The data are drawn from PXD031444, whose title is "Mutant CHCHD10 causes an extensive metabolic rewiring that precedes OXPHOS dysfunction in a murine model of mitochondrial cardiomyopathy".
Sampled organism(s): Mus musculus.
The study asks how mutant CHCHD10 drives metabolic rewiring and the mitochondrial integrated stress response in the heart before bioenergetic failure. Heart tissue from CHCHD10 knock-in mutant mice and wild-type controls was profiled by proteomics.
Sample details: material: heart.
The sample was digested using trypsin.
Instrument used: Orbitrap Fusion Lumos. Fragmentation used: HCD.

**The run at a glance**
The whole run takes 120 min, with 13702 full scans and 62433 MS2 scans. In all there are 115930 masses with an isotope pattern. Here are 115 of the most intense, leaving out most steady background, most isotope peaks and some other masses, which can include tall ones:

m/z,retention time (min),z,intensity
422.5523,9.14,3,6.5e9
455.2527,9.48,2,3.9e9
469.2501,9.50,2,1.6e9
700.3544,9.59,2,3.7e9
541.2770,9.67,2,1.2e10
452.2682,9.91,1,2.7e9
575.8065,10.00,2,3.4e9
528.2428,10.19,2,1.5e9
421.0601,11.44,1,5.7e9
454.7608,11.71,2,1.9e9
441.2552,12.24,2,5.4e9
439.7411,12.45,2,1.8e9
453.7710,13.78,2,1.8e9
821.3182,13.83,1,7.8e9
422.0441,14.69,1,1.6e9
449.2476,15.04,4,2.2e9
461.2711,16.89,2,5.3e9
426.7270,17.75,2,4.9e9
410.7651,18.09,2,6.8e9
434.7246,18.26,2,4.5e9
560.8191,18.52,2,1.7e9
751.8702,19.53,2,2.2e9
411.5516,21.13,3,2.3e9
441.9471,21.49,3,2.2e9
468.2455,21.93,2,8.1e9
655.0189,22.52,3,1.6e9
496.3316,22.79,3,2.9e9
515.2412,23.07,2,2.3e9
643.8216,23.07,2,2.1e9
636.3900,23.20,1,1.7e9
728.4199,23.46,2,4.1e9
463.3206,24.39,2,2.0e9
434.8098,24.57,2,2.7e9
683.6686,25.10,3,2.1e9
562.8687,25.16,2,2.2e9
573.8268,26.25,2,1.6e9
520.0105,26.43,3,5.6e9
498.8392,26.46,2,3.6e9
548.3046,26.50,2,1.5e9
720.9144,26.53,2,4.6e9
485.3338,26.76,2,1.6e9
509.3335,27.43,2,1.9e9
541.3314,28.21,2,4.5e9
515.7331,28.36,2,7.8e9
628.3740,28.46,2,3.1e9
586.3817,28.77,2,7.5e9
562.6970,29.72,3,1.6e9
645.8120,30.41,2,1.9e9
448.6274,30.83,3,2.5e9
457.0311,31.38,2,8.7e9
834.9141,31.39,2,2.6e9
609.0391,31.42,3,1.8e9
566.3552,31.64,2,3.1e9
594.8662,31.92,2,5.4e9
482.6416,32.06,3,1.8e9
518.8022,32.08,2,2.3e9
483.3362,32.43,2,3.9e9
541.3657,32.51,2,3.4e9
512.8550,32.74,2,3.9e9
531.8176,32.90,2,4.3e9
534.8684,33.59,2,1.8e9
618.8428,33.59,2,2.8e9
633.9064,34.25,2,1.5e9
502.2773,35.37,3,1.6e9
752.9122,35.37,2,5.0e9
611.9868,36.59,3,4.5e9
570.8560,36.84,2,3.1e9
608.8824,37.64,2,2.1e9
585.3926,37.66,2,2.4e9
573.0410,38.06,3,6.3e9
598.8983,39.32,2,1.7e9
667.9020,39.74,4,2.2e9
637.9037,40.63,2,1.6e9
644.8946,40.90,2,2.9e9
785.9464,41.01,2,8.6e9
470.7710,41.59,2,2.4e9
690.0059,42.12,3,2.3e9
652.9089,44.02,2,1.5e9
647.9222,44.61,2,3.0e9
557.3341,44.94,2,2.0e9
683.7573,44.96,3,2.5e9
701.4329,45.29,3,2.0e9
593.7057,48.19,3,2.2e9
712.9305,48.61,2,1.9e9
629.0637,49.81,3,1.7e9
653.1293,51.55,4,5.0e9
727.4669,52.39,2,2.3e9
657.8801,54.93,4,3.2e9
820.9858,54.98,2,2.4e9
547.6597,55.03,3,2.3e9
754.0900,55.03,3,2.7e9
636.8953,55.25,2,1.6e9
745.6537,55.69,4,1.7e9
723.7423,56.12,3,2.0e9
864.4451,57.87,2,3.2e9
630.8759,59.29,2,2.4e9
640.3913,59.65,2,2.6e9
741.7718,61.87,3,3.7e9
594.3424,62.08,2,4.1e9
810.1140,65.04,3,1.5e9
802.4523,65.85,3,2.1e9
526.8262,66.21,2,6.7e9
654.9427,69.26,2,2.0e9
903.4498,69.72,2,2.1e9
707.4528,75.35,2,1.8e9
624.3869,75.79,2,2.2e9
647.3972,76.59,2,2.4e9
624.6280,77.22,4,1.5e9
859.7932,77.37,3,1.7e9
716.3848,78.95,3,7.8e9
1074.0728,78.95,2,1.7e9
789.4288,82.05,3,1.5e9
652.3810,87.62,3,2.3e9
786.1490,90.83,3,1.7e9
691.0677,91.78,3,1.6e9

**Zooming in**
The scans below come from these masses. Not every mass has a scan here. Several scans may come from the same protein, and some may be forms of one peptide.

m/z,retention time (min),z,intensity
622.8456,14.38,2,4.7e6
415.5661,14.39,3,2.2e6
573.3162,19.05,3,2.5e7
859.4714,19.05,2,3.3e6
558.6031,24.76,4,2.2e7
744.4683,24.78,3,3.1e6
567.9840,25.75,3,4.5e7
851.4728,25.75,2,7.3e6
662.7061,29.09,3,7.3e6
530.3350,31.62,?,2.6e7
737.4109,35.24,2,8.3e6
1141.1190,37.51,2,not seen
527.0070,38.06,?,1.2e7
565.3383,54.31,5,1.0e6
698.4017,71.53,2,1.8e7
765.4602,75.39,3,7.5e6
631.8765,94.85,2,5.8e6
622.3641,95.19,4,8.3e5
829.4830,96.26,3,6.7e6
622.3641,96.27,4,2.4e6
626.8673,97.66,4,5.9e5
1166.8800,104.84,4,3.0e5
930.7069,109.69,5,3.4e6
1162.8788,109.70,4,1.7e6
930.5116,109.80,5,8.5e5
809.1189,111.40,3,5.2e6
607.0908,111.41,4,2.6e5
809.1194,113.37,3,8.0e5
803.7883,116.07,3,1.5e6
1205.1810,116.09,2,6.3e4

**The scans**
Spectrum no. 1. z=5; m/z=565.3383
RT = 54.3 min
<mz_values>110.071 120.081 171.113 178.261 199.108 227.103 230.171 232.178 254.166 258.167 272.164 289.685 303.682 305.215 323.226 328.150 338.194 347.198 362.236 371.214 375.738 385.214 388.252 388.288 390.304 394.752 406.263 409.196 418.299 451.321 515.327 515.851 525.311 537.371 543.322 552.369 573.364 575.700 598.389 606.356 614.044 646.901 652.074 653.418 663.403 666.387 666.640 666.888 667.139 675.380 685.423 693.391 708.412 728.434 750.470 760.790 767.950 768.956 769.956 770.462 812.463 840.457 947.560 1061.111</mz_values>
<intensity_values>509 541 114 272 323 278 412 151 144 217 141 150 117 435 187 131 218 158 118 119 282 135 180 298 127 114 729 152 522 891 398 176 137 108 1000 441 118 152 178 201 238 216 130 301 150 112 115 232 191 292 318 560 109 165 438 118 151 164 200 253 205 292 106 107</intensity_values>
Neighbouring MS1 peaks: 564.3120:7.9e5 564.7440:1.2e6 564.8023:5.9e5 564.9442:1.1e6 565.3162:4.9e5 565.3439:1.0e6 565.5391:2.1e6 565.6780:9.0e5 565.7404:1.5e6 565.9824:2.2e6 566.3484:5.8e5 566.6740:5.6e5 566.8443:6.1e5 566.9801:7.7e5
Sequences that fit:
1) (+304.21)-THPETLDK(+304.21)FDK(+304.21)FK(+304.21): 99%
Fragment matches: 110.07 = immonium H; 120.08 = immonium F; 272.16 = b2^2; 305.22 = whole tag; 328.15 = int(PET); 385.21 = b4^2; 406.26 = b1; 451.32 = y1; 515.33 = a2; 515.85 = y3^2; 525.31 = b2-H2O; 543.32 = b2; 573.36 = y4^2; 575.70 = y6^3; 598.39 = y2; 614.04 = y7^3; 646.90 = y5^2; 685.42 = y9^3; 728.43 = y10^3; 760.79 = y11^3

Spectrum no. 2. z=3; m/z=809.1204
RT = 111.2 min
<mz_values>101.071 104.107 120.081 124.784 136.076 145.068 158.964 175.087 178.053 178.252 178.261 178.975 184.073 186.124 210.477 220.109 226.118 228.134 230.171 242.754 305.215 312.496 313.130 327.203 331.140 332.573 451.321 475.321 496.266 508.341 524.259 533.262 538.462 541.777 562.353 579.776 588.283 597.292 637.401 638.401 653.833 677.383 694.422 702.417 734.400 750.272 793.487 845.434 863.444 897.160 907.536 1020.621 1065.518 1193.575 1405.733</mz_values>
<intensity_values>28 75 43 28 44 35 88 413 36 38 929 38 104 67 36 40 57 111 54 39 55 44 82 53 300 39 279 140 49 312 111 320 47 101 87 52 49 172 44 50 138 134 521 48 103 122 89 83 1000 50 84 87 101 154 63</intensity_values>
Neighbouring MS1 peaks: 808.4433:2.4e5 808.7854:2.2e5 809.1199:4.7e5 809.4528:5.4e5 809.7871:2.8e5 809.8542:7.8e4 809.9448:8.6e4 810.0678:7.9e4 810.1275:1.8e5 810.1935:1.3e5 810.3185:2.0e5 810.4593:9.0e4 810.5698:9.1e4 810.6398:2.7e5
Sequences that fit:
1) (+304.21)-GLSDGEW(+15.99)QLVLNVWGK(+304.21): 90%
Fragment matches: 101.07 = immonium Q; 228.13 = int(LN); 305.22 = whole tag; 327.20 = int(VLN); 331.14 = int(W(+15.99)Q); 451.32 = y1; 475.32 = b2; 508.34 = y2; 562.35 = b3; 677.38 = b4; 694.42 = y3; 734.40 = b5; 793.49 = y4; 845.43 = b6-H2O; 863.44 = b6; 907.54 = y5; 1020.62 = y6; 1065.52 = b7; 1193.58 = b8; 1405.73 = b10

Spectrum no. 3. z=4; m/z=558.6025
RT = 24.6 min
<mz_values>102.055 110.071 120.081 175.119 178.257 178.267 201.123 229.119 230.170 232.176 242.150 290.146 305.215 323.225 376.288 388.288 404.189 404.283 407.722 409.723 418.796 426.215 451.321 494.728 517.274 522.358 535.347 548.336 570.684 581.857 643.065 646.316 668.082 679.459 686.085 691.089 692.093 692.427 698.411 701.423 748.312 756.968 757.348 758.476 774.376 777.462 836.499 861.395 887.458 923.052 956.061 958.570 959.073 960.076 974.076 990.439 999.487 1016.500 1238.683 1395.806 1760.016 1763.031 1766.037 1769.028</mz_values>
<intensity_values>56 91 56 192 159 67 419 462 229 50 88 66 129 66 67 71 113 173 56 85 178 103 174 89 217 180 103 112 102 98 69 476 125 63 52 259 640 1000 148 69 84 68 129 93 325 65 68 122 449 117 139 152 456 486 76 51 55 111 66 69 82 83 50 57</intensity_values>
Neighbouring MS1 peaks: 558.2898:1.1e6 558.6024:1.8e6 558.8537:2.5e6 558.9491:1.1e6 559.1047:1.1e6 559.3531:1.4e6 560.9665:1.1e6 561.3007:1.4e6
Sequences that fit:
1) (+304.21)-VK(+304.21)PNDK(+304.21)DAK(+304.21): 90%
Fragment matches: 305.22 = whole tag; 376.29 = a1; 404.28 = b1; 418.80 = b2^2; 451.32 = y1; 522.36 = y2; 535.35 = y4^2; 570.68 = b7^3; 581.86 = b5^2; 698.41 = y7^2; 1395.81 = y7

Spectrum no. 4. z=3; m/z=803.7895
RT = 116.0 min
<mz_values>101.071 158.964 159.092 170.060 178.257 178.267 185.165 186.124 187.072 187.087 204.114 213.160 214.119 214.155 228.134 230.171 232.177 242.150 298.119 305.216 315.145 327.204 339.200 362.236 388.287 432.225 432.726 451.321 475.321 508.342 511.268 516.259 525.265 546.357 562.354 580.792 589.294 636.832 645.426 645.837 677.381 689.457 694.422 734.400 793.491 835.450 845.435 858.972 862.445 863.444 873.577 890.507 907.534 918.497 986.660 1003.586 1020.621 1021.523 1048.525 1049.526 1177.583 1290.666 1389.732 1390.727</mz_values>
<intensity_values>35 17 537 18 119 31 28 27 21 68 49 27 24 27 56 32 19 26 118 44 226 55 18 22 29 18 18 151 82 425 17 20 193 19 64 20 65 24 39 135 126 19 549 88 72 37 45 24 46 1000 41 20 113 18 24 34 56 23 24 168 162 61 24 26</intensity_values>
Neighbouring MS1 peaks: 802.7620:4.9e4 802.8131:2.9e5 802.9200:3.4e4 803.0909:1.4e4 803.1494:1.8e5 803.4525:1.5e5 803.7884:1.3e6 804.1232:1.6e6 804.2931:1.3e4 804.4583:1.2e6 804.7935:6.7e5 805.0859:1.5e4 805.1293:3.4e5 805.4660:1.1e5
Against scan 2, this peptide measures about 15.99 Da lighter. Shared peaks include that scan's b5, b6, y1, y2, y3, y4, y5 and y6. Shifted by that mass: that scan's b7 to 1049.53, b8 to 1177.58, b10 to 1389.73.
Sequences that fit:
1) (+304.21)-GLSDGEWQLVLNVWGK(+304.21): 99%
Fragment matches: 101.07 = immonium Q; 159.09 = immonium W; 185.17 = int(LV-CO); 186.12 = int(NV-CO); 187.07 = int(GE); 213.16 = int(LV); 214.12 = int(NV); 214.16 = int(QL-CO); 228.13 = int(LN); 242.15 = int(QL); 305.22 = whole tag; 315.15 = int(WQ); 327.20 = int(VLN); 339.20 = y3-NH3^2; 362.24 = b1; 451.32 = y1; 475.32 = b2; 508.34 = y2; 562.35 = b3; 677.38 = b4; 694.42 = y3; 734.40 = b5; 793.49 = y4; 835.45 = a6; 845.44 = b6-H2O; 863.44 = b6; 890.51 = y5-NH3; 907.53 = y5; 1003.59 = y6-NH3; 1020.62 = y6; 1021.52 = a7; 1049.53 = b7; 1177.58 = b8; 1290.67 = b9; 1389.73 = b10; 1390.73 = b10 13C

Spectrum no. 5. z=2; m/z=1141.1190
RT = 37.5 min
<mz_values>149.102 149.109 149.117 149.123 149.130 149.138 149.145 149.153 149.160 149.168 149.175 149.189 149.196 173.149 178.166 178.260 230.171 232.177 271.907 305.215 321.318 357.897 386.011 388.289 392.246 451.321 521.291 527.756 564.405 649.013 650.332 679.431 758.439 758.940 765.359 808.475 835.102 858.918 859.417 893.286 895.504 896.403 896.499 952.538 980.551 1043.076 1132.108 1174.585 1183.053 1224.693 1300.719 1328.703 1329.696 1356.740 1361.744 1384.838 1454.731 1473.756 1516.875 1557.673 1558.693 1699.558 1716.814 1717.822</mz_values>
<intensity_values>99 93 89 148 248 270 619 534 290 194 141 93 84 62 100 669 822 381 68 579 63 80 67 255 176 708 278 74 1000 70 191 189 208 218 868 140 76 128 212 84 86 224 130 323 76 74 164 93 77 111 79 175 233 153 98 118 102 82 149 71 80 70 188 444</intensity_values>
Sequences that fit:
1) (+304.21)-SEEDMK(+304.21)GSEDLK(+304.21) picked at isotope +1: 99%
Fragment matches: 305.22 = whole tag; 392.25 = b1; 451.32 = y1; 521.29 = b2; 564.41 = y2; 650.33 = b3; 679.43 = y3; 758.44 = y8^2; 758.94 = y8^2 13C; 765.36 = b4; 808.48 = y4; 858.92 = b10^2; 859.42 = b10^2 13C; 895.50 = y5; 896.40 = b5; 1132.11 = prec-NH3^2; 1328.70 = b6; 1329.70 = b6 13C; 1384.84 = y7; 1716.81 = b10; 1717.82 = b10 13C

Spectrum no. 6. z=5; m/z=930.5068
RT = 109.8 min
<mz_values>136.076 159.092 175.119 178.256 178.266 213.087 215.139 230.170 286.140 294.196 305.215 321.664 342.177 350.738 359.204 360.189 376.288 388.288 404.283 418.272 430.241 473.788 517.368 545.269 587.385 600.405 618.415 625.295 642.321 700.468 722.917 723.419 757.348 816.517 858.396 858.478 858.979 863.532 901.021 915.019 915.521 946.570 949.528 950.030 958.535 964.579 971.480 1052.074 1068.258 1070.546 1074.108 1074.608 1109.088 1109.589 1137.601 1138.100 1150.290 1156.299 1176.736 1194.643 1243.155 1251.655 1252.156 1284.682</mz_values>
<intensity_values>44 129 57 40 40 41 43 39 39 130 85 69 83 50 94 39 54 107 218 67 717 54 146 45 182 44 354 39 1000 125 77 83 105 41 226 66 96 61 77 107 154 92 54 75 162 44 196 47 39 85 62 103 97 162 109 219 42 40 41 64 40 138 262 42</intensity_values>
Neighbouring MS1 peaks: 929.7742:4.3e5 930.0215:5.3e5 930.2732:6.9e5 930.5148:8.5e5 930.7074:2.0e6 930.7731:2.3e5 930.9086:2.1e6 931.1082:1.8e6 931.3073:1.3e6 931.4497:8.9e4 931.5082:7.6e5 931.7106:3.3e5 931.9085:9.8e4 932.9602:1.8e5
Sequences that fit:
1) (+304.21)-VLTPTQVMNRPSSISWDGLDPGK(+304.21)LYTLVLTDPDAPSR: 99%
Fragment matches: 136.08 = immonium Y; 159.09 = immonium W; 175.12 = y1; 213.09 = int(DP); 215.14 = int(LT); 286.14 = int(DGL); 305.22 = whole tag; 321.66 = y6^2; 342.18 = y3-NH3; 359.20 = y3; 376.29 = a1; 404.28 = b1; 430.24 = y4; 517.37 = b2; 545.27 = y5; 587.39 = int(PGK(+304.21)); 600.41 = b3-H2O; 618.42 = b3; 625.30 = y6-NH3; 642.32 = y6; 700.47 = int(PGK(+304.21)L); 722.92 = b10^2; 723.42 = b10^2 13C; 757.35 = y7; 816.52 = b5; 858.40 = y8; 858.48 = b13^2; 858.98 = b13^2 13C; 863.53 = int(PGK(+304.21)LY); 915.02 = b14^2; 915.52 = b14^2 13C; 949.53 = b15-H2O^2; 950.03 = b15-H2O^2 13C; 958.54 = b15^2; 964.58 = int(PGK(+304.21)LYT); 971.48 = y9; 1070.55 = y10; 1074.11 = y17^2; 1074.61 = y17^2 13C; 1109.09 = b17^2; 1109.59 = b17^2 13C; 1137.60 = b18^2; 1138.10 = b18^2 13C; 1251.66 = b20^2; 1252.16 = b20^2 13C; 1284.68 = y12

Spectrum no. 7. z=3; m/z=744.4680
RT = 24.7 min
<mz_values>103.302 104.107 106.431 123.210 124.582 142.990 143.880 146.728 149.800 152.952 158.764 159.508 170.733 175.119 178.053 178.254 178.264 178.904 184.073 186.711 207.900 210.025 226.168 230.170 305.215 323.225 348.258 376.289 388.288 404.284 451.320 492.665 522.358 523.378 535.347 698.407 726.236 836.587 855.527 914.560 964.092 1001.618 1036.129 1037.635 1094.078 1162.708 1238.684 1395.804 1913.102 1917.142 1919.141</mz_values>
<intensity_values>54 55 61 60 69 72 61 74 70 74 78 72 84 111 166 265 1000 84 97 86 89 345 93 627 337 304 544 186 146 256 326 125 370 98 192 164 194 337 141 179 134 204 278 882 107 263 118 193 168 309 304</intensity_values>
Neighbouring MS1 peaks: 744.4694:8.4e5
The same neutral mass as scan 3, at another charge and at about the same time. Recurring here: that scan's b1, y1, y2, y4^2, y7 and y7^2.
Sequences that fit:
1) (+304.21)-VK(+304.21)PNDK(+304.21)DAK(+304.21): 99%
Fragment matches: 305.22 = whole tag; 376.29 = a1; 404.28 = b1; 451.32 = y1; 522.36 = y2; 535.35 = y4^2; 698.41 = y7^2; 836.59 = b2; 855.53 = b7^2; 914.56 = y8^2; 1162.71 = b5; 1395.80 = y7

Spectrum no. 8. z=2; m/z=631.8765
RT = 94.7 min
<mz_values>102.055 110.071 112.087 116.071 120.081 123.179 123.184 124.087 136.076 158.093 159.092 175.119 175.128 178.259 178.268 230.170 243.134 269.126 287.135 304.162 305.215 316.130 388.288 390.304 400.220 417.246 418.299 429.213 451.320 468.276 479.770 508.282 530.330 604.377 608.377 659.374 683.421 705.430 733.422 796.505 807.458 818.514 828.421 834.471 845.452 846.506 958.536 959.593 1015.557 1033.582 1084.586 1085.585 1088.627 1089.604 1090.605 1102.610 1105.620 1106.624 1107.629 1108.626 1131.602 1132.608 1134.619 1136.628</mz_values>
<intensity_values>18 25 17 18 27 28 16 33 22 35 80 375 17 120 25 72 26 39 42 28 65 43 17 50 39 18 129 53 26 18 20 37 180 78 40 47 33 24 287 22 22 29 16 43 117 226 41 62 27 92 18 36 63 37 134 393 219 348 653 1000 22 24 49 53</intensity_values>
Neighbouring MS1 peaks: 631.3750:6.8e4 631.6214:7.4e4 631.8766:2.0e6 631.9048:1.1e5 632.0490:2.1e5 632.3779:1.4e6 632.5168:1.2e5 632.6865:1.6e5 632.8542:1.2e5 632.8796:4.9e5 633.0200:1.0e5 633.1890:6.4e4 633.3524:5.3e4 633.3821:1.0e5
Sequences that fit:
1) (+304.21)-LWELLER: 99%
Fragment matches: 102.06 = immonium E; 112.09 = immonium R-NH3; 158.09 = y1-NH3; 159.09 = immonium W; 175.12 = y1; 287.14 = y2-NH3; 304.16 = y2; 305.22 = whole tag; 390.30 = a1; 400.22 = y3-NH3; 417.25 = y3; 418.30 = b1; 429.21 = int(WEL); 530.33 = y4; 604.38 = b2; 659.37 = y5; 705.43 = a3; 733.42 = b3; 818.51 = a4; 828.42 = y6-NH3; 845.45 = y6; 846.51 = b4; 959.59 = b5; 1088.63 = b6

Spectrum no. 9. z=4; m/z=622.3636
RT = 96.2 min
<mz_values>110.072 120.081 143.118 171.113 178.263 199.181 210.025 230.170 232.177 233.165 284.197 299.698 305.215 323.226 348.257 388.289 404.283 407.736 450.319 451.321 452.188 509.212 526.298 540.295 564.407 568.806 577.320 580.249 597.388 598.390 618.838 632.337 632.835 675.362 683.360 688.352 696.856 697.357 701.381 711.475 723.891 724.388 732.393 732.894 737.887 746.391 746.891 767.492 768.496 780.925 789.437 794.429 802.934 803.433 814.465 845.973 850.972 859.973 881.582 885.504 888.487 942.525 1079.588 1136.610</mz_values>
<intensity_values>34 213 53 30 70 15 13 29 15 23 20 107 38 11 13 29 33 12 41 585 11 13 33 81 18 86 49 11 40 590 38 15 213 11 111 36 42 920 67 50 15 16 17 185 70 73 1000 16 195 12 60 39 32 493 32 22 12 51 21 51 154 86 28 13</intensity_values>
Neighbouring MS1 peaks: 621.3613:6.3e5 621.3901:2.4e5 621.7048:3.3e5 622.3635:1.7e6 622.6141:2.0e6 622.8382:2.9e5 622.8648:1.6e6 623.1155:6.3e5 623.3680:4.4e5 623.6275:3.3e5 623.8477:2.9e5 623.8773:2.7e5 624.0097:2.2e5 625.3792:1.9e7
Sequences that fit:
1) (+304.21)-VEAD(-18.01)LAGHGQEVLIGLFK(+304.21): 45%
2) (+304.21)-VE(-18.01)ADLAGHGQEVLIGLFK(+304.21): 40%
Fragment matches, taking the likeliest candidate: 110.07 = immonium H; 120.08 = immonium F; 143.12 = int(IG-CO); 171.11 = int(IG); 284.20 = int(LIG); 299.70 = y2^2; 305.22 = whole tag; 404.28 = b1; 451.32 = y1; 452.19 = int(HGQE); 540.30 = b8^2; 568.81 = b9^2; 598.39 = y2; 632.84 = b10^2; 688.35 = b11-H2O^2; 697.36 = b11^2; 701.38 = b4; 711.48 = y3; 737.89 = b12-H2O^2; 746.89 = b12^2; 768.50 = y4; 794.43 = b13-H2O^2; 803.43 = b13^2; 814.47 = b5; 850.97 = b14-H2O^2; 859.97 = b14^2; 881.58 = y5; 885.50 = b6; 888.49 = b15^2; 942.53 = b7; 1079.59 = b8; 1136.61 = b9

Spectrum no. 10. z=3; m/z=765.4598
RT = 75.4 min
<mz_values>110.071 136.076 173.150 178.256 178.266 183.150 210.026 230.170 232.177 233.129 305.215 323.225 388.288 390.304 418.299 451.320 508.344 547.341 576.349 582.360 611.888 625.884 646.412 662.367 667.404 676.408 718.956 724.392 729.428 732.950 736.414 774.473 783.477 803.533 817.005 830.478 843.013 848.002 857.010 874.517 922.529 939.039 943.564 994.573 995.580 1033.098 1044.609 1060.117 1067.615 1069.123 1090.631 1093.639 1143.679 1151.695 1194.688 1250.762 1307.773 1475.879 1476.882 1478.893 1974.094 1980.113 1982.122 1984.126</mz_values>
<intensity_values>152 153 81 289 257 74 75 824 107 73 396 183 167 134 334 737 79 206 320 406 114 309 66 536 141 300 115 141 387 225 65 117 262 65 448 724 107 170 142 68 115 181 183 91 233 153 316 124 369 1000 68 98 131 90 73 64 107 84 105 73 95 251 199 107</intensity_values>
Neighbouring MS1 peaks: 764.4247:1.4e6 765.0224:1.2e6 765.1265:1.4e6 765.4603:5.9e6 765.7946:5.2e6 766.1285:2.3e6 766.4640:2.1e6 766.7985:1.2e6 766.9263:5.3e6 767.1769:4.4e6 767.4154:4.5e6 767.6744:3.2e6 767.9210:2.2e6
Sequences that fit:
1) (+304.21)-LEDGK(+304.21)VTITFMK(+304.21): 99%
Fragment matches: 305.22 = whole tag; 390.30 = a1; 418.30 = b1; 451.32 = y1; 547.34 = b2; 576.35 = b5^2; 582.36 = y2; 625.88 = b6^2; 662.37 = b3; 667.40 = b7-H2O^2; 676.41 = b7^2; 729.43 = y3; 732.95 = b8^2; 774.47 = b9-H2O^2; 783.48 = b9^2; 817.01 = y9^2; 830.48 = y4; 848.00 = b10-H2O^2; 857.01 = b10^2; 874.52 = y10^2; 922.53 = b11^2; 939.04 = y11^2; 943.56 = y5; 1044.61 = y6; 1143.68 = y7; 1151.70 = b5; 1250.76 = b6

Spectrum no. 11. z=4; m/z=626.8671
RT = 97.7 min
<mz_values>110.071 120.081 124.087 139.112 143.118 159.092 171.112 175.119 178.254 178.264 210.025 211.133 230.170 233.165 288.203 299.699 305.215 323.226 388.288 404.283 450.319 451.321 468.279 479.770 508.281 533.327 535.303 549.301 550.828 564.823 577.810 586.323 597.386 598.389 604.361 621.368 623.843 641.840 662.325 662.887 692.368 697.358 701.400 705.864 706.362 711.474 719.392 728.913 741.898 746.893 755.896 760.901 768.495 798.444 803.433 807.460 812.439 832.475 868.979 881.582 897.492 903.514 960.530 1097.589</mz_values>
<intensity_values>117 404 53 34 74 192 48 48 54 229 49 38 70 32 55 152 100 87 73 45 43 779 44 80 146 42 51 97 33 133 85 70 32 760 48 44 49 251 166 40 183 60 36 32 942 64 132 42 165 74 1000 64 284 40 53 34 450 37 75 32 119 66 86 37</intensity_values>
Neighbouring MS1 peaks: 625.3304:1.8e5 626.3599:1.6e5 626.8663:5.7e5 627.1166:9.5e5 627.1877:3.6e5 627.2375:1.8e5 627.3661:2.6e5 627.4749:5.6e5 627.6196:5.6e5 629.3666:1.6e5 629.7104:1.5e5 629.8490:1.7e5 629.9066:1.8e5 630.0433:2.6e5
Sequences that fit:
1) (+304.21)-VEADLAGHGQEVLIGLFK(+304.21): 99%
Fragment matches: 110.07 = immonium H; 120.08 = immonium F; 143.12 = int(IG-CO); 171.11 = int(IG); 299.70 = y2^2; 305.22 = whole tag; 404.28 = b1; 451.32 = y1; 533.33 = b2; 549.30 = b8^2; 577.81 = b9^2; 598.39 = y2; 604.36 = b3; 641.84 = b10^2; 697.36 = b11-H2O^2; 706.36 = b11^2; 711.47 = y3; 719.39 = b4; 746.89 = b12-H2O^2; 755.90 = b12^2; 768.50 = y4; 803.43 = b13-H2O^2; 812.44 = b13^2; 832.48 = b5; 868.98 = b14^2; 881.58 = y5; 897.49 = b15^2; 903.51 = b6; 960.53 = b7; 1097.59 = b8

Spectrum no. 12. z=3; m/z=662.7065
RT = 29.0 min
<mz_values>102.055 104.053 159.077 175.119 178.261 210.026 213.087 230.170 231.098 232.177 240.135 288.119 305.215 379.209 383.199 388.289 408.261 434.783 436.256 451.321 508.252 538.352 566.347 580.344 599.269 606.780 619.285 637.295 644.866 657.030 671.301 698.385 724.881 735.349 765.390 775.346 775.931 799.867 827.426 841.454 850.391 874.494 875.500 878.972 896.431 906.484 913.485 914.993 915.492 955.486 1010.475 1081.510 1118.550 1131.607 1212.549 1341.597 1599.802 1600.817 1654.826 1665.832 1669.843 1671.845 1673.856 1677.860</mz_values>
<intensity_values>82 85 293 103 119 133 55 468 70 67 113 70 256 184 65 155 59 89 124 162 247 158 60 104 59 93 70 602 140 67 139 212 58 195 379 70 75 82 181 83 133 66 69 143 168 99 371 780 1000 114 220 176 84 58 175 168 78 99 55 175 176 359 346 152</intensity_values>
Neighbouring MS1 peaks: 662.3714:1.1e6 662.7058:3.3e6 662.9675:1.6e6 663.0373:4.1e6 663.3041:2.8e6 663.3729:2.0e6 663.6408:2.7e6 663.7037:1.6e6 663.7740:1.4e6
Sequences that fit:
1) (+304.21)-MK(+304.21)YQEC(+57.02)SK(+304.21): 99%
Fragment matches: 102.06 = immonium E; 104.05 = immonium M; 305.22 = whole tag; 408.26 = a1; 434.78 = b2^2; 436.26 = b1; 451.32 = y1; 538.35 = y2; 580.34 = b4^2; 644.87 = b5^2; 657.03 = prec-NH3^3; 698.39 = y3; 724.88 = b6^2; 775.93 = y7^2; 827.43 = y4; 955.49 = y5; 1118.55 = y6

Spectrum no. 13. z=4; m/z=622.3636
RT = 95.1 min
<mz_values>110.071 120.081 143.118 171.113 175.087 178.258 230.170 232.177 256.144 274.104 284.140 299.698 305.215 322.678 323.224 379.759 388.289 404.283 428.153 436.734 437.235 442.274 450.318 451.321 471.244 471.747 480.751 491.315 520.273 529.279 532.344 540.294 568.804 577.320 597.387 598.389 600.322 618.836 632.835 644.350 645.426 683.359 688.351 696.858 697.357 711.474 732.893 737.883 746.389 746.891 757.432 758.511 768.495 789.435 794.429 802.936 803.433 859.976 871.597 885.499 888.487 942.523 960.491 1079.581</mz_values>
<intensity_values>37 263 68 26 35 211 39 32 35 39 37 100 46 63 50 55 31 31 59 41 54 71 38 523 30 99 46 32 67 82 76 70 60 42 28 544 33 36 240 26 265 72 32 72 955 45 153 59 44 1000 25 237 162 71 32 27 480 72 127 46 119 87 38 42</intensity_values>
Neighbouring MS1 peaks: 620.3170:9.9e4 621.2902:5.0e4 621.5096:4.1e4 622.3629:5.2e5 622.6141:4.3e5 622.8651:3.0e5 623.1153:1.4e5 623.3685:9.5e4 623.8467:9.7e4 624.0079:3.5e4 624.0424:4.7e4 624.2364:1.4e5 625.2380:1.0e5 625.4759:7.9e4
Sequences that fit:
1) (+304.21)-VEAD(-18.01)LAGHGQEVLIGLFK(+304.21): 45%
2) (+304.21)-VE(-18.01)ADLAGHGQEVLIGLFK(+304.21): 40%
3) none of these: 15%
Fragment matches, taking the likeliest candidate: 110.07 = immonium H; 120.08 = immonium F; 143.12 = int(IG-CO); 171.11 = int(IG); 299.70 = y2^2; 305.22 = whole tag; 404.28 = b1; 451.32 = y1; 540.29 = b8^2; 568.80 = b9^2; 598.39 = y2; 632.84 = b10^2; 688.35 = b11-H2O^2; 697.36 = b11^2; 711.47 = y3; 737.88 = b12-H2O^2; 746.89 = b12^2; 768.50 = y4; 794.43 = b13-H2O^2; 803.43 = b13^2; 859.98 = b14^2; 885.50 = b6; 888.49 = b15^2; 942.52 = b7; 1079.58 = b8

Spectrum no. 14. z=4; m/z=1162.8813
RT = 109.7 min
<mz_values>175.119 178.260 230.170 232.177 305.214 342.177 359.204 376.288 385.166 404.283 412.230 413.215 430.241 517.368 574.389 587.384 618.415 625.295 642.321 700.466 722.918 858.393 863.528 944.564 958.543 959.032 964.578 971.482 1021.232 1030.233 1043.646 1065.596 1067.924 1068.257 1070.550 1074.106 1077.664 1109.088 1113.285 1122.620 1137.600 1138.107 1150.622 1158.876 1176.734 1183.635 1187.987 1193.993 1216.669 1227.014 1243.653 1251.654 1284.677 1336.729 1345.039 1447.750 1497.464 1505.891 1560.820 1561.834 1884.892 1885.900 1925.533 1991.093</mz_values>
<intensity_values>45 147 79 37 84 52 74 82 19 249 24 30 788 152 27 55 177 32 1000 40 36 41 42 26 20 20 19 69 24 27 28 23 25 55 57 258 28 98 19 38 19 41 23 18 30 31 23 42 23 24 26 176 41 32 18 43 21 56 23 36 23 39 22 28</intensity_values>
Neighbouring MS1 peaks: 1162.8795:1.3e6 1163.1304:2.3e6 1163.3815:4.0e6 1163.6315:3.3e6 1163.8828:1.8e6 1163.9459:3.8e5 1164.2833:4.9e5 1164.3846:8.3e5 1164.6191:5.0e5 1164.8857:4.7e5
The same neutral mass as scan 6, in a different charge state and at about the same time. Recurring here: scan 6's y3, y4, y6, y8, y9, y10, y12 and y17^2.
Sequences that fit:
1) (+304.21)-VLTPTQVMNRPSSISWDGLDPGK(+304.21)LYTLVLTDPDAPSR: 99%
Fragment matches: 175.12 = y1; 305.21 = whole tag; 342.18 = y3-NH3; 359.20 = y3; 376.29 = a1; 404.28 = b1; 412.23 = y4-H2O; 413.22 = y4-NH3; 430.24 = y4; 517.37 = b2; 587.38 = int(PGK(+304.21)); 618.42 = b3; 625.30 = y6-NH3; 642.32 = y6; 700.47 = int(PGK(+304.21)L); 722.92 = b10^2; 858.39 = y8; 863.53 = int(PGK(+304.21)LY); 958.54 = b15^2; 964.58 = int(PGK(+304.21)LYT); 971.48 = y9; 1030.23 = b23^3; 1043.65 = b7; 1065.60 = y17-NH3^2; 1067.92 = b24^3; 1068.26 = b24^3 13C; 1070.55 = y10; 1074.11 = y17^2; 1109.09 = b17^2; 1122.62 = y18-H2O^2; 1137.60 = b18^2; 1138.11 = b18^2 13C; 1183.64 = y11; 1216.67 = y20^2; 1251.65 = b20^2; 1284.68 = y12; 1447.75 = y13; 1560.82 = y14; 1561.83 = y14 13C

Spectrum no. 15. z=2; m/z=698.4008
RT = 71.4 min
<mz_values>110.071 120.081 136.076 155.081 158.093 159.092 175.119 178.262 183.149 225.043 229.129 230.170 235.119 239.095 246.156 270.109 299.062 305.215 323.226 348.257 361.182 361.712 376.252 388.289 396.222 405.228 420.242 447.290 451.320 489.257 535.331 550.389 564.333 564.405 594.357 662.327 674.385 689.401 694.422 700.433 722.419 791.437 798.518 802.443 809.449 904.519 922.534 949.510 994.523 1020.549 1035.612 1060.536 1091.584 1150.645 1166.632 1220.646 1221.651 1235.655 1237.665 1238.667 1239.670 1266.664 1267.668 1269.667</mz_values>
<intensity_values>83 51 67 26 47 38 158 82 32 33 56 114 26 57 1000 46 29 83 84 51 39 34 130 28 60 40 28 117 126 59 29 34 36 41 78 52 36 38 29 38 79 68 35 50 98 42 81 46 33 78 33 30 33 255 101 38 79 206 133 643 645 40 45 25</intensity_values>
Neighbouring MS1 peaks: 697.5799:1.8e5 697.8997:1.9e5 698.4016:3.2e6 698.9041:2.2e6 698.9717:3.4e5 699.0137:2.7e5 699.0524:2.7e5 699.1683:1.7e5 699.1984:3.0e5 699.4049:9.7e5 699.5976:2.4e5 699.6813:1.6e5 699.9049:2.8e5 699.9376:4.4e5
Sequences that fit:
1) (+304.21)-AAFQSLLDAR: 99%
Fragment matches: 120.08 = immonium F; 158.09 = y1-NH3; 175.12 = y1; 229.13 = y2-NH3; 246.16 = y2; 305.22 = whole tag; 348.26 = a1; 361.18 = y3; 376.25 = b1; 447.29 = b2; 594.36 = b3; 674.39 = y6; 689.40 = prec-H2O^2; 694.42 = a4; 722.42 = b4; 791.44 = b5-H2O; 802.44 = y7; 809.45 = b5; 904.52 = b6-H2O; 922.53 = b6; 949.51 = y8; 1020.55 = y9; 1035.61 = b7; 1150.65 = b8

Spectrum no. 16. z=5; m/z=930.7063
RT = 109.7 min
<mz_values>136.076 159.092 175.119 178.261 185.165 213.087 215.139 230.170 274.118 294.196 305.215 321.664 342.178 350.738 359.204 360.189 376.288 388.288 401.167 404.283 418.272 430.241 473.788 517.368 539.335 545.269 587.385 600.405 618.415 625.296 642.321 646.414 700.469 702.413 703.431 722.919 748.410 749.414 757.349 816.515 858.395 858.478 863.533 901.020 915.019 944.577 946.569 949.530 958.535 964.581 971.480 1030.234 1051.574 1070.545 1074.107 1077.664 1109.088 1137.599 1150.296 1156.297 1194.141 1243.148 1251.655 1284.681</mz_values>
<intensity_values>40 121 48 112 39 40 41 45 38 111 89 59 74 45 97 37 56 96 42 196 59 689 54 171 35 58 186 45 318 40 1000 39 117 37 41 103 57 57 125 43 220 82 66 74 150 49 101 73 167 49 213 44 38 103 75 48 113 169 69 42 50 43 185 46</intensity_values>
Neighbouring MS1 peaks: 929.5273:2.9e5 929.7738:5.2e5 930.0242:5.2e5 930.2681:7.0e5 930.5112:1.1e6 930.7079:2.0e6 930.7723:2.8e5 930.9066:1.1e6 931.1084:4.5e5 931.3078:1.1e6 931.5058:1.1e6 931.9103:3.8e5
Sequences that fit:
1) (+304.21)-VLTPTQVMNRPSSISWDGLDPGK(+304.21)LYTLVLTDPDAPSR picked at isotope +1: 99%
Fragment matches: 136.08 = immonium Y; 159.09 = immonium W; 175.12 = y1; 213.09 = int(DP); 215.14 = int(LT); 274.12 = int(SW); 305.22 = whole tag; 321.66 = y6^2; 342.18 = y3-NH3; 359.20 = y3; 376.29 = a1; 401.17 = int(DGLD); 404.28 = b1; 430.24 = y4; 517.37 = b2; 545.27 = y5; 587.39 = int(PGK(+304.21)); 600.41 = b3-H2O; 618.42 = b3; 625.30 = y6-NH3; 642.32 = y6; 700.47 = int(PGK(+304.21)L); 702.41 = int(DPGK(+304.21)); 722.92 = b10^2; 757.35 = y7; 816.52 = b5; 858.40 = y8; 858.48 = b13^2; 863.53 = int(PGK(+304.21)LY); 915.02 = b14^2; 944.58 = b6; 949.53 = b15-H2O^2; 958.54 = b15^2; 964.58 = int(PGK(+304.21)LYT); 971.48 = y9; 1030.23 = b23^3; 1051.57 = b16^2; 1070.55 = y10; 1074.11 = y17^2; 1109.09 = b17^2; 1137.60 = b18^2; 1194.14 = b19^2; 1243.15 = b20-NH3^2; 1251.66 = b20^2; 1284.68 = y12

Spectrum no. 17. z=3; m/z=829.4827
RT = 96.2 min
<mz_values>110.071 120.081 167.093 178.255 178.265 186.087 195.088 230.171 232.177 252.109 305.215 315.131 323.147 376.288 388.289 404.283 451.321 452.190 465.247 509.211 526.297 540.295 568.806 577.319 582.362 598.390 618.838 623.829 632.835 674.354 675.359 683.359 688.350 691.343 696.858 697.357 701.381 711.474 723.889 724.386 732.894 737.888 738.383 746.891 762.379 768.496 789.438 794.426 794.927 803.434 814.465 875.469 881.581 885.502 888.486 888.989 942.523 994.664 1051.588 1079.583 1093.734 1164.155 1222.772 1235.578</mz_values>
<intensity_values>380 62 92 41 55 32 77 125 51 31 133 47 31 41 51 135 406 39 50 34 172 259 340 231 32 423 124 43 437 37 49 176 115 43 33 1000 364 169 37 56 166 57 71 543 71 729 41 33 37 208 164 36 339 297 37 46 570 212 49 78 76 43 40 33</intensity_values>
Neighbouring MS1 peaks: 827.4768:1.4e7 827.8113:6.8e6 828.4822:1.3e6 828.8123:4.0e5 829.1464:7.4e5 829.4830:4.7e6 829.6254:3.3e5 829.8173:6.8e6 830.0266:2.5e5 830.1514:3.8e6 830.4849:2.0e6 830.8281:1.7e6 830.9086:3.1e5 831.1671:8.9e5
Sequences that fit:
1) (+304.21)-VEAD(-18.01)LAGHGQEVLIGLFK(+304.21): 50%
2) (+304.21)-VE(-18.01)ADLAGHGQEVLIGLFK(+304.21): 40%
Fragment matches, taking the likeliest candidate: 110.07 = immonium H; 120.08 = immonium F; 167.09 = int(GH-CO); 186.09 = int(GQ); 195.09 = int(GH); 252.11 = int(GHG); 305.22 = whole tag; 315.13 = int(GQE); 323.15 = int(HGQ); 376.29 = a1; 404.28 = b1; 451.32 = y1; 452.19 = int(HGQE); 540.30 = b8^2; 568.81 = b9^2; 598.39 = y2; 623.83 = b10-H2O^2; 632.84 = b10^2; 688.35 = b11-H2O^2; 697.36 = b11^2; 701.38 = b4; 711.47 = y3; 737.89 = b12-H2O^2; 738.38 = b12-NH3^2; 746.89 = b12^2; 768.50 = y4; 794.43 = b13-H2O^2; 794.93 = b13-NH3^2; 803.43 = b13^2; 814.47 = b5; 881.58 = y5; 885.50 = b6; 888.49 = b15^2; 888.99 = b15^2 13C; 942.52 = b7; 994.66 = y6; 1051.59 = a8; 1079.58 = b8; 1093.73 = y7; 1222.77 = y8

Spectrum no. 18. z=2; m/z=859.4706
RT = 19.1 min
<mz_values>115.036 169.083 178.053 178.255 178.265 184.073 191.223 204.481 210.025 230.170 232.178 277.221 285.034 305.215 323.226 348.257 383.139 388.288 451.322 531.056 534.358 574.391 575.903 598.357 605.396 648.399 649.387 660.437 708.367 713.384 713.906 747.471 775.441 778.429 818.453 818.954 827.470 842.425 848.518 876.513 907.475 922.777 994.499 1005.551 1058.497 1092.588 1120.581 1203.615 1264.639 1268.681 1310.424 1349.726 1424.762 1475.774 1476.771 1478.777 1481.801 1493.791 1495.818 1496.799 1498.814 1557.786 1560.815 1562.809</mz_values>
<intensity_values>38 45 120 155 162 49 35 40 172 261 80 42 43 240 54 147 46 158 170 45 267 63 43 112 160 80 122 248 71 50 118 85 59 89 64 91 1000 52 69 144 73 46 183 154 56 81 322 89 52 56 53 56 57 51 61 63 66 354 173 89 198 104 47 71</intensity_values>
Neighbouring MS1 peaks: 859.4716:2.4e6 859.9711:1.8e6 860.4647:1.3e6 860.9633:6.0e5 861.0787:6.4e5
Sequences that fit:
1) NLK(+304.21)SEEDM(+15.99)K(+304.21): 99%
Fragment matches: 305.22 = whole tag; 451.32 = y1; 534.36 = y2-CH4SO; 598.36 = y2; 649.39 = y3-CH4SO; 660.44 = b3; 713.38 = y3; 747.47 = b4; 778.43 = y4-CH4SO; 827.47 = prec-CH4SO^2; 842.43 = y4; 848.52 = a5; 876.51 = b5; 907.48 = y5-CH4SO; 994.50 = y6-CH4SO; 1005.55 = b6; 1058.50 = y6; 1092.59 = a7; 1120.58 = b7; 1203.62 = b8-CH4SO

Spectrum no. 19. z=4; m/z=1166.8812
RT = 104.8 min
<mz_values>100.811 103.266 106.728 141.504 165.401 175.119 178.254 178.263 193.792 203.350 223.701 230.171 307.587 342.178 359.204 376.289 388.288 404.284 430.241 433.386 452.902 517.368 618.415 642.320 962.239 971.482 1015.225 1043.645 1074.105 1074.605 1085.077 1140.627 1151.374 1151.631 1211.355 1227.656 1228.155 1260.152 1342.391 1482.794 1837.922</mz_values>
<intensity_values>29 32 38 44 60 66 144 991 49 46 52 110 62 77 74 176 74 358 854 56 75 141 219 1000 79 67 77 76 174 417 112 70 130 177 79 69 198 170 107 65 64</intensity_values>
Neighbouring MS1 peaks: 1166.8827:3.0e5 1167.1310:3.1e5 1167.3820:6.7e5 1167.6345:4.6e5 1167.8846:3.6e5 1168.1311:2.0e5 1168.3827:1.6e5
Compared with scan 6, this peptide measures about 16.00 Da heavier. Shared peaks include scan 6's b2, b3, y1, y3, y4, y6, y9 and y17^2.
Sequences that fit:
1) (+304.21)-VLTPTQVM(+15.99)NRPSSISWDGLDPGK(+304.21)LYTLVLTDPDAPSR: 90%
Fragment matches: 175.12 = y1; 342.18 = y3-NH3; 359.20 = y3; 376.29 = a1; 404.28 = b1; 430.24 = y4; 517.37 = b2; 618.42 = b3; 642.32 = y6; 971.48 = y9; 1043.65 = b7; 1074.11 = y17^2; 1074.61 = y17^2 13C

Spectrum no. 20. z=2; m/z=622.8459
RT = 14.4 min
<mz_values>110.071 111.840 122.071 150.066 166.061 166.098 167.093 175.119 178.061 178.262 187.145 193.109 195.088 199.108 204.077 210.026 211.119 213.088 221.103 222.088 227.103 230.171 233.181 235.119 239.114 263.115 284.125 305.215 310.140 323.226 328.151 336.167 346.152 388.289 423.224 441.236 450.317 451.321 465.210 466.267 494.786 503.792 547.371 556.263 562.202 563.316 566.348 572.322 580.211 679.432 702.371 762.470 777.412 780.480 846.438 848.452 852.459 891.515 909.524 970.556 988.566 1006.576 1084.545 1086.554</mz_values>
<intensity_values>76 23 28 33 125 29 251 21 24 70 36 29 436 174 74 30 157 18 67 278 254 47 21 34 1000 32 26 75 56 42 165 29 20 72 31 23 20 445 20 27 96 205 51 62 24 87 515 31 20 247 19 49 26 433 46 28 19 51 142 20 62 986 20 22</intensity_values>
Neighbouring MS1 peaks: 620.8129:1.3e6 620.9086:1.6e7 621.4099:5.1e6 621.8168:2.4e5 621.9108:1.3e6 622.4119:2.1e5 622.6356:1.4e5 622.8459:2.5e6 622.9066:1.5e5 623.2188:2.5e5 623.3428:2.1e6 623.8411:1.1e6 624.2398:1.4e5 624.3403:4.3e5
Sequences that fit:
1) THPETLDK(+304.21): 99%
Fragment matches: 110.07 = immonium H; 199.11 = int(PE-CO); 211.12 = a2; 221.10 = b2-H2O; 227.10 = int(PE); 235.12 = int(HP); 239.11 = b2; 305.22 = whole tag; 310.14 = int(PET-H2O); 328.15 = int(PET); 336.17 = b3; 441.24 = int(PETL); 451.32 = y1; 465.21 = b4; 494.79 = y6-H2O^2; 503.79 = y6^2; 556.26 = int(PETLD); 563.32 = y7-H2O^2; 566.35 = y2; 572.32 = y7^2; 679.43 = y3; 762.47 = y4-H2O; 780.48 = y4; 891.52 = y5-H2O; 909.52 = y5; 988.57 = y6-H2O; 1006.58 = y6

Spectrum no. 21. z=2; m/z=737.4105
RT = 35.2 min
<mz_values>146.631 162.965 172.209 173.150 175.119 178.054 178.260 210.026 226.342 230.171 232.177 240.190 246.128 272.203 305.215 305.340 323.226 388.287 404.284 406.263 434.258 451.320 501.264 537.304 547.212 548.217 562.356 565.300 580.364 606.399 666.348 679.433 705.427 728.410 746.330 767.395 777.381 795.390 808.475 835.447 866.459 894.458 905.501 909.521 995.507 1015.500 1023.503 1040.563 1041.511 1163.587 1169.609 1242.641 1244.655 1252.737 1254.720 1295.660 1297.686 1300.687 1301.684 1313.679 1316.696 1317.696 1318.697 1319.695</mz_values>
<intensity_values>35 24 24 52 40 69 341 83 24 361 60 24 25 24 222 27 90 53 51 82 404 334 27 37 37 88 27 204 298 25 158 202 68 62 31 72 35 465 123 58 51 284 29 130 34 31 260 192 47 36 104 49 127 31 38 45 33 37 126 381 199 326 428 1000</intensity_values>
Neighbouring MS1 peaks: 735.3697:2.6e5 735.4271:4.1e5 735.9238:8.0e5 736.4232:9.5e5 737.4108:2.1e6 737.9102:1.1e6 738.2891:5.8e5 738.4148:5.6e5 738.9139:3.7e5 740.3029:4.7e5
Sequences that fit:
1) (+304.21)-EMTEVEK(+304.21): 99%
Fragment matches: 305.22 = whole tag; 406.26 = a1; 434.26 = b1; 451.32 = y1; 537.30 = a2; 562.36 = y2-H2O; 565.30 = b2; 580.36 = y2; 666.35 = b3; 679.43 = y3; 728.41 = prec-H2O^2; 767.40 = a4; 777.38 = b4-H2O; 795.39 = b4; 808.48 = y4; 866.46 = a5; 894.46 = b5; 909.52 = y5; 995.51 = a6; 1023.50 = b6; 1040.56 = y6

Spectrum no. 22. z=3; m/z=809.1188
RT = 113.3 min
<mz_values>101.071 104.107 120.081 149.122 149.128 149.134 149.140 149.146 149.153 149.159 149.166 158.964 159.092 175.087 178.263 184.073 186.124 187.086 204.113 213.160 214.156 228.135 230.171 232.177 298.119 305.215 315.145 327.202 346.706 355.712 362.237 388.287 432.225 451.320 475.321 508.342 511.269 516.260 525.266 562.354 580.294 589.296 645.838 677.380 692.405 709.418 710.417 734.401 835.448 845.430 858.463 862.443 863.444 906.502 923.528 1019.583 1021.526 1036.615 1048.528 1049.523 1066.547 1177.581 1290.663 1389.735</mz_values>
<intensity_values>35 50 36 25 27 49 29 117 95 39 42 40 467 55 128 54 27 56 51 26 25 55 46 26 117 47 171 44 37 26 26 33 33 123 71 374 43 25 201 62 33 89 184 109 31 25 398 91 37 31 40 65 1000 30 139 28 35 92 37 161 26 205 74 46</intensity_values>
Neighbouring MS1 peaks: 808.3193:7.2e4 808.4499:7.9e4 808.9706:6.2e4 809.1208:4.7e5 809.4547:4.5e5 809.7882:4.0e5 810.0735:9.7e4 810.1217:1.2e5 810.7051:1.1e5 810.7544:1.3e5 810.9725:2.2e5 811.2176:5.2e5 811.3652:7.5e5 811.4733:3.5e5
The same precursor as scan 2, but 2 min later. A modification may sit on another residue here, which would move the fragments between the two sites. The peaks in common include scan 2's b2, b3, b4, b5, b6, y1 and y2.
Sequences that fit:
1) (+304.21)-GLSDGEWQLVLNVW(+15.99)GK(+304.21): 90%
Fragment matches: 101.07 = immonium Q; 159.09 = immonium W; 213.16 = int(LV); 228.14 = int(LN); 305.22 = whole tag; 315.15 = int(WQ); 327.20 = int(VLN); 355.71 = y3^2; 362.24 = b1; 451.32 = y1; 475.32 = b2; 508.34 = y2; 562.35 = b3; 677.38 = b4; 692.41 = y3-H2O; 710.42 = y3; 734.40 = b5; 835.45 = a6; 845.43 = b6-H2O; 863.44 = b6; 906.50 = y5-NH3; 923.53 = y5; 1019.58 = y6-NH3; 1021.53 = a7; 1036.62 = y6; 1049.52 = b7; 1177.58 = b8; 1290.66 = b9; 1389.74 = b10

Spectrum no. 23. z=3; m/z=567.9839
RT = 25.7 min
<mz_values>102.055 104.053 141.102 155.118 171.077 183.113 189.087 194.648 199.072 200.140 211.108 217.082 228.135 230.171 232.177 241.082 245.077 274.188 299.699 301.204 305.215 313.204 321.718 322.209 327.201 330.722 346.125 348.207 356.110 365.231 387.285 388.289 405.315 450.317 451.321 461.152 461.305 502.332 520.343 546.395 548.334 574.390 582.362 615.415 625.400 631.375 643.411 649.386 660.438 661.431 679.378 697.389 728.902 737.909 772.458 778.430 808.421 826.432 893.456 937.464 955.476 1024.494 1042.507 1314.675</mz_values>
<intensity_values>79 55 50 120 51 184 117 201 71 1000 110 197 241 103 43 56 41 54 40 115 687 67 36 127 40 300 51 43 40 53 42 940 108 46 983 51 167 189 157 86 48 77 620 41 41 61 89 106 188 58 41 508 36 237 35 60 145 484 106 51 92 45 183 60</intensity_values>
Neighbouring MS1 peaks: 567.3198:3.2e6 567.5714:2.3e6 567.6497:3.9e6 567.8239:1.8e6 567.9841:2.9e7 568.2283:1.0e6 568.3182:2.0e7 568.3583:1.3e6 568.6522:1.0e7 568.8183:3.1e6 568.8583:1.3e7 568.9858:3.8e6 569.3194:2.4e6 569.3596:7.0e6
Compared with scan 18, the neutral mass is about 16.00 Da lighter. Recurring here: scan 18's b3 and y1. Moved by the same mass: scan 18's y2 to 582.36, y3 to 697.39, y4 to 826.43, y6 to 1042.51.
Sequences that fit:
1) NLK(+304.21)SEEDMK(+304.21): 99%
Fragment matches: 102.06 = immonium E; 104.05 = immonium M; 189.09 = int(SE-CO); 199.07 = int(SE-H2O); 200.14 = a2; 211.11 = b2-NH3; 217.08 = int(SE); 228.14 = b2; 245.08 = int(ED); 305.22 = whole tag; 321.72 = b3-H2O^2; 322.21 = b3-NH3^2; 330.72 = b3^2; 346.13 = int(SEE); 365.23 = b4-H2O^2; 451.32 = y1; 461.15 = int(SEED); 502.33 = int(K(+304.21)S-H2O); 520.34 = int(K(+304.21)S); 546.40 = int(LK(+304.21)); 582.36 = y2; 631.38 = int(K(+304.21)SE-H2O); 643.41 = b3-NH3; 649.39 = int(K(+304.21)SE); 660.44 = b3; 679.38 = y3-H2O; 697.39 = y3; 728.90 = y7-H2O^2; 737.91 = y7^2; 778.43 = int(K(+304.21)SEE); 808.42 = y4-H2O; 826.43 = y4; 937.46 = y5-H2O; 955.48 = y5; 1024.49 = y6-H2O; 1042.51 = y6

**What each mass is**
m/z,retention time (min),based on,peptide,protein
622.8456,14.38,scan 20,THPETLDK(+304.21),Mb
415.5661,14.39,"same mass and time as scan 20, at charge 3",THPETLDK(+304.21),Mb
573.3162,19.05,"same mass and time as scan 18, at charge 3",NLK(+304.21)SEEDM(+15.99)K(+304.21),Mb
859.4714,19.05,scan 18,NLK(+304.21)SEEDM(+15.99)K(+304.21),Mb
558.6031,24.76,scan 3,(+304.21)-VK(+304.21)PNDK(+304.21)DAK(+304.21),Ppp5c
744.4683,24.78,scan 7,(+304.21)-VK(+304.21)PNDK(+304.21)DAK(+304.21),Ppp5c
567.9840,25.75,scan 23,NLK(+304.21)SEEDMK(+304.21),Mb
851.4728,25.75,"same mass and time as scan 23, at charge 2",NLK(+304.21)SEEDMK(+304.21),Mb
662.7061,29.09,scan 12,(+304.21)-MK(+304.21)YQEC(+57.02)SK(+304.21),Ppp5c
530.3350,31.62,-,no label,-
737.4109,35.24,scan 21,(+304.21)-EMTEVEK(+304.21),Abcb10
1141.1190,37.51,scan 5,(+304.21)-SEEDMK(+304.21)GSEDLK(+304.21) picked at isotope +1,Mb
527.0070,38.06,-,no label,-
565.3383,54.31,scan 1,(+304.21)-THPETLDK(+304.21)FDK(+304.21)FK(+304.21),Mb
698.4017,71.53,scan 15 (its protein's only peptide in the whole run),(+304.21)-AAFQSLLDAR,Commd3 (rests on one peptide)
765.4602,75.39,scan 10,(+304.21)-LEDGK(+304.21)VTITFMK(+304.21),Ppp5c
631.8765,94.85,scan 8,(+304.21)-LWELLER,Abcb10
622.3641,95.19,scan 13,(+304.21)-VEAD(-18.01)LAGHGQEVLIGLFK(+304.21) (site uncertain),Mb
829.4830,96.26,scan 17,(+304.21)-VEAD(-18.01)LAGHGQEVLIGLFK(+304.21) (site uncertain),Mb
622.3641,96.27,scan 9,(+304.21)-VEAD(-18.01)LAGHGQEVLIGLFK(+304.21) (site uncertain),Mb
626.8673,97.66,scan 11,(+304.21)-VEADLAGHGQEVLIGLFK(+304.21),Mb
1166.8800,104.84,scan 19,(+304.21)-VLTPTQVM(+15.99)NRPSSISWDGLDPGK(+304.21)LYTLVLTDPDAPSR,Pebp1
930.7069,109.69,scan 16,(+304.21)-VLTPTQVMNRPSSISWDGLDPGK(+304.21)LYTLVLTDPDAPSR picked at isotope +1,Pebp1
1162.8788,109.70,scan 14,(+304.21)-VLTPTQVMNRPSSISWDGLDPGK(+304.21)LYTLVLTDPDAPSR,Pebp1
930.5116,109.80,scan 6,(+304.21)-VLTPTQVMNRPSSISWDGLDPGK(+304.21)LYTLVLTDPDAPSR,Pebp1
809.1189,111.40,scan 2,(+304.21)-GLSDGEW(+15.99)QLVLNVWGK(+304.21),Mb
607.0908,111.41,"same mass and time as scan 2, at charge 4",(+304.21)-GLSDGEW(+15.99)QLVLNVWGK(+304.21),Mb
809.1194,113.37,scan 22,(+304.21)-GLSDGEWQLVLNVW(+15.99)GK(+304.21),Mb
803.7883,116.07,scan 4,(+304.21)-GLSDGEWQLVLNVWGK(+304.21),Mb
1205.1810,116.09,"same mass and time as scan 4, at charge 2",(+304.21)-GLSDGEWQLVLNVWGK(+304.21),Mb

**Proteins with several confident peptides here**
- Scans 1, 2, 4, 5, 9, 11, 13, 17, 18, 20, 22 and 23: 6 peptides of Myoglobin (Mb, P04247). These scans cover residues 2-63 of its 154 residues.
- Scans 3, 7, 10 and 12: 3 peptides of Serine/threonine-protein phosphatase 5 (Ppp5c, Q60676). These scans cover residues 125-141 and 181-192 of its 499 residues.
- Scans 8 and 21: 2 peptides of ATP-binding cassette sub-family B member 10, mitochondrial (Abcb10, Q9JI39). These scans cover residues 335-341 and 430-436 of its 715 residues.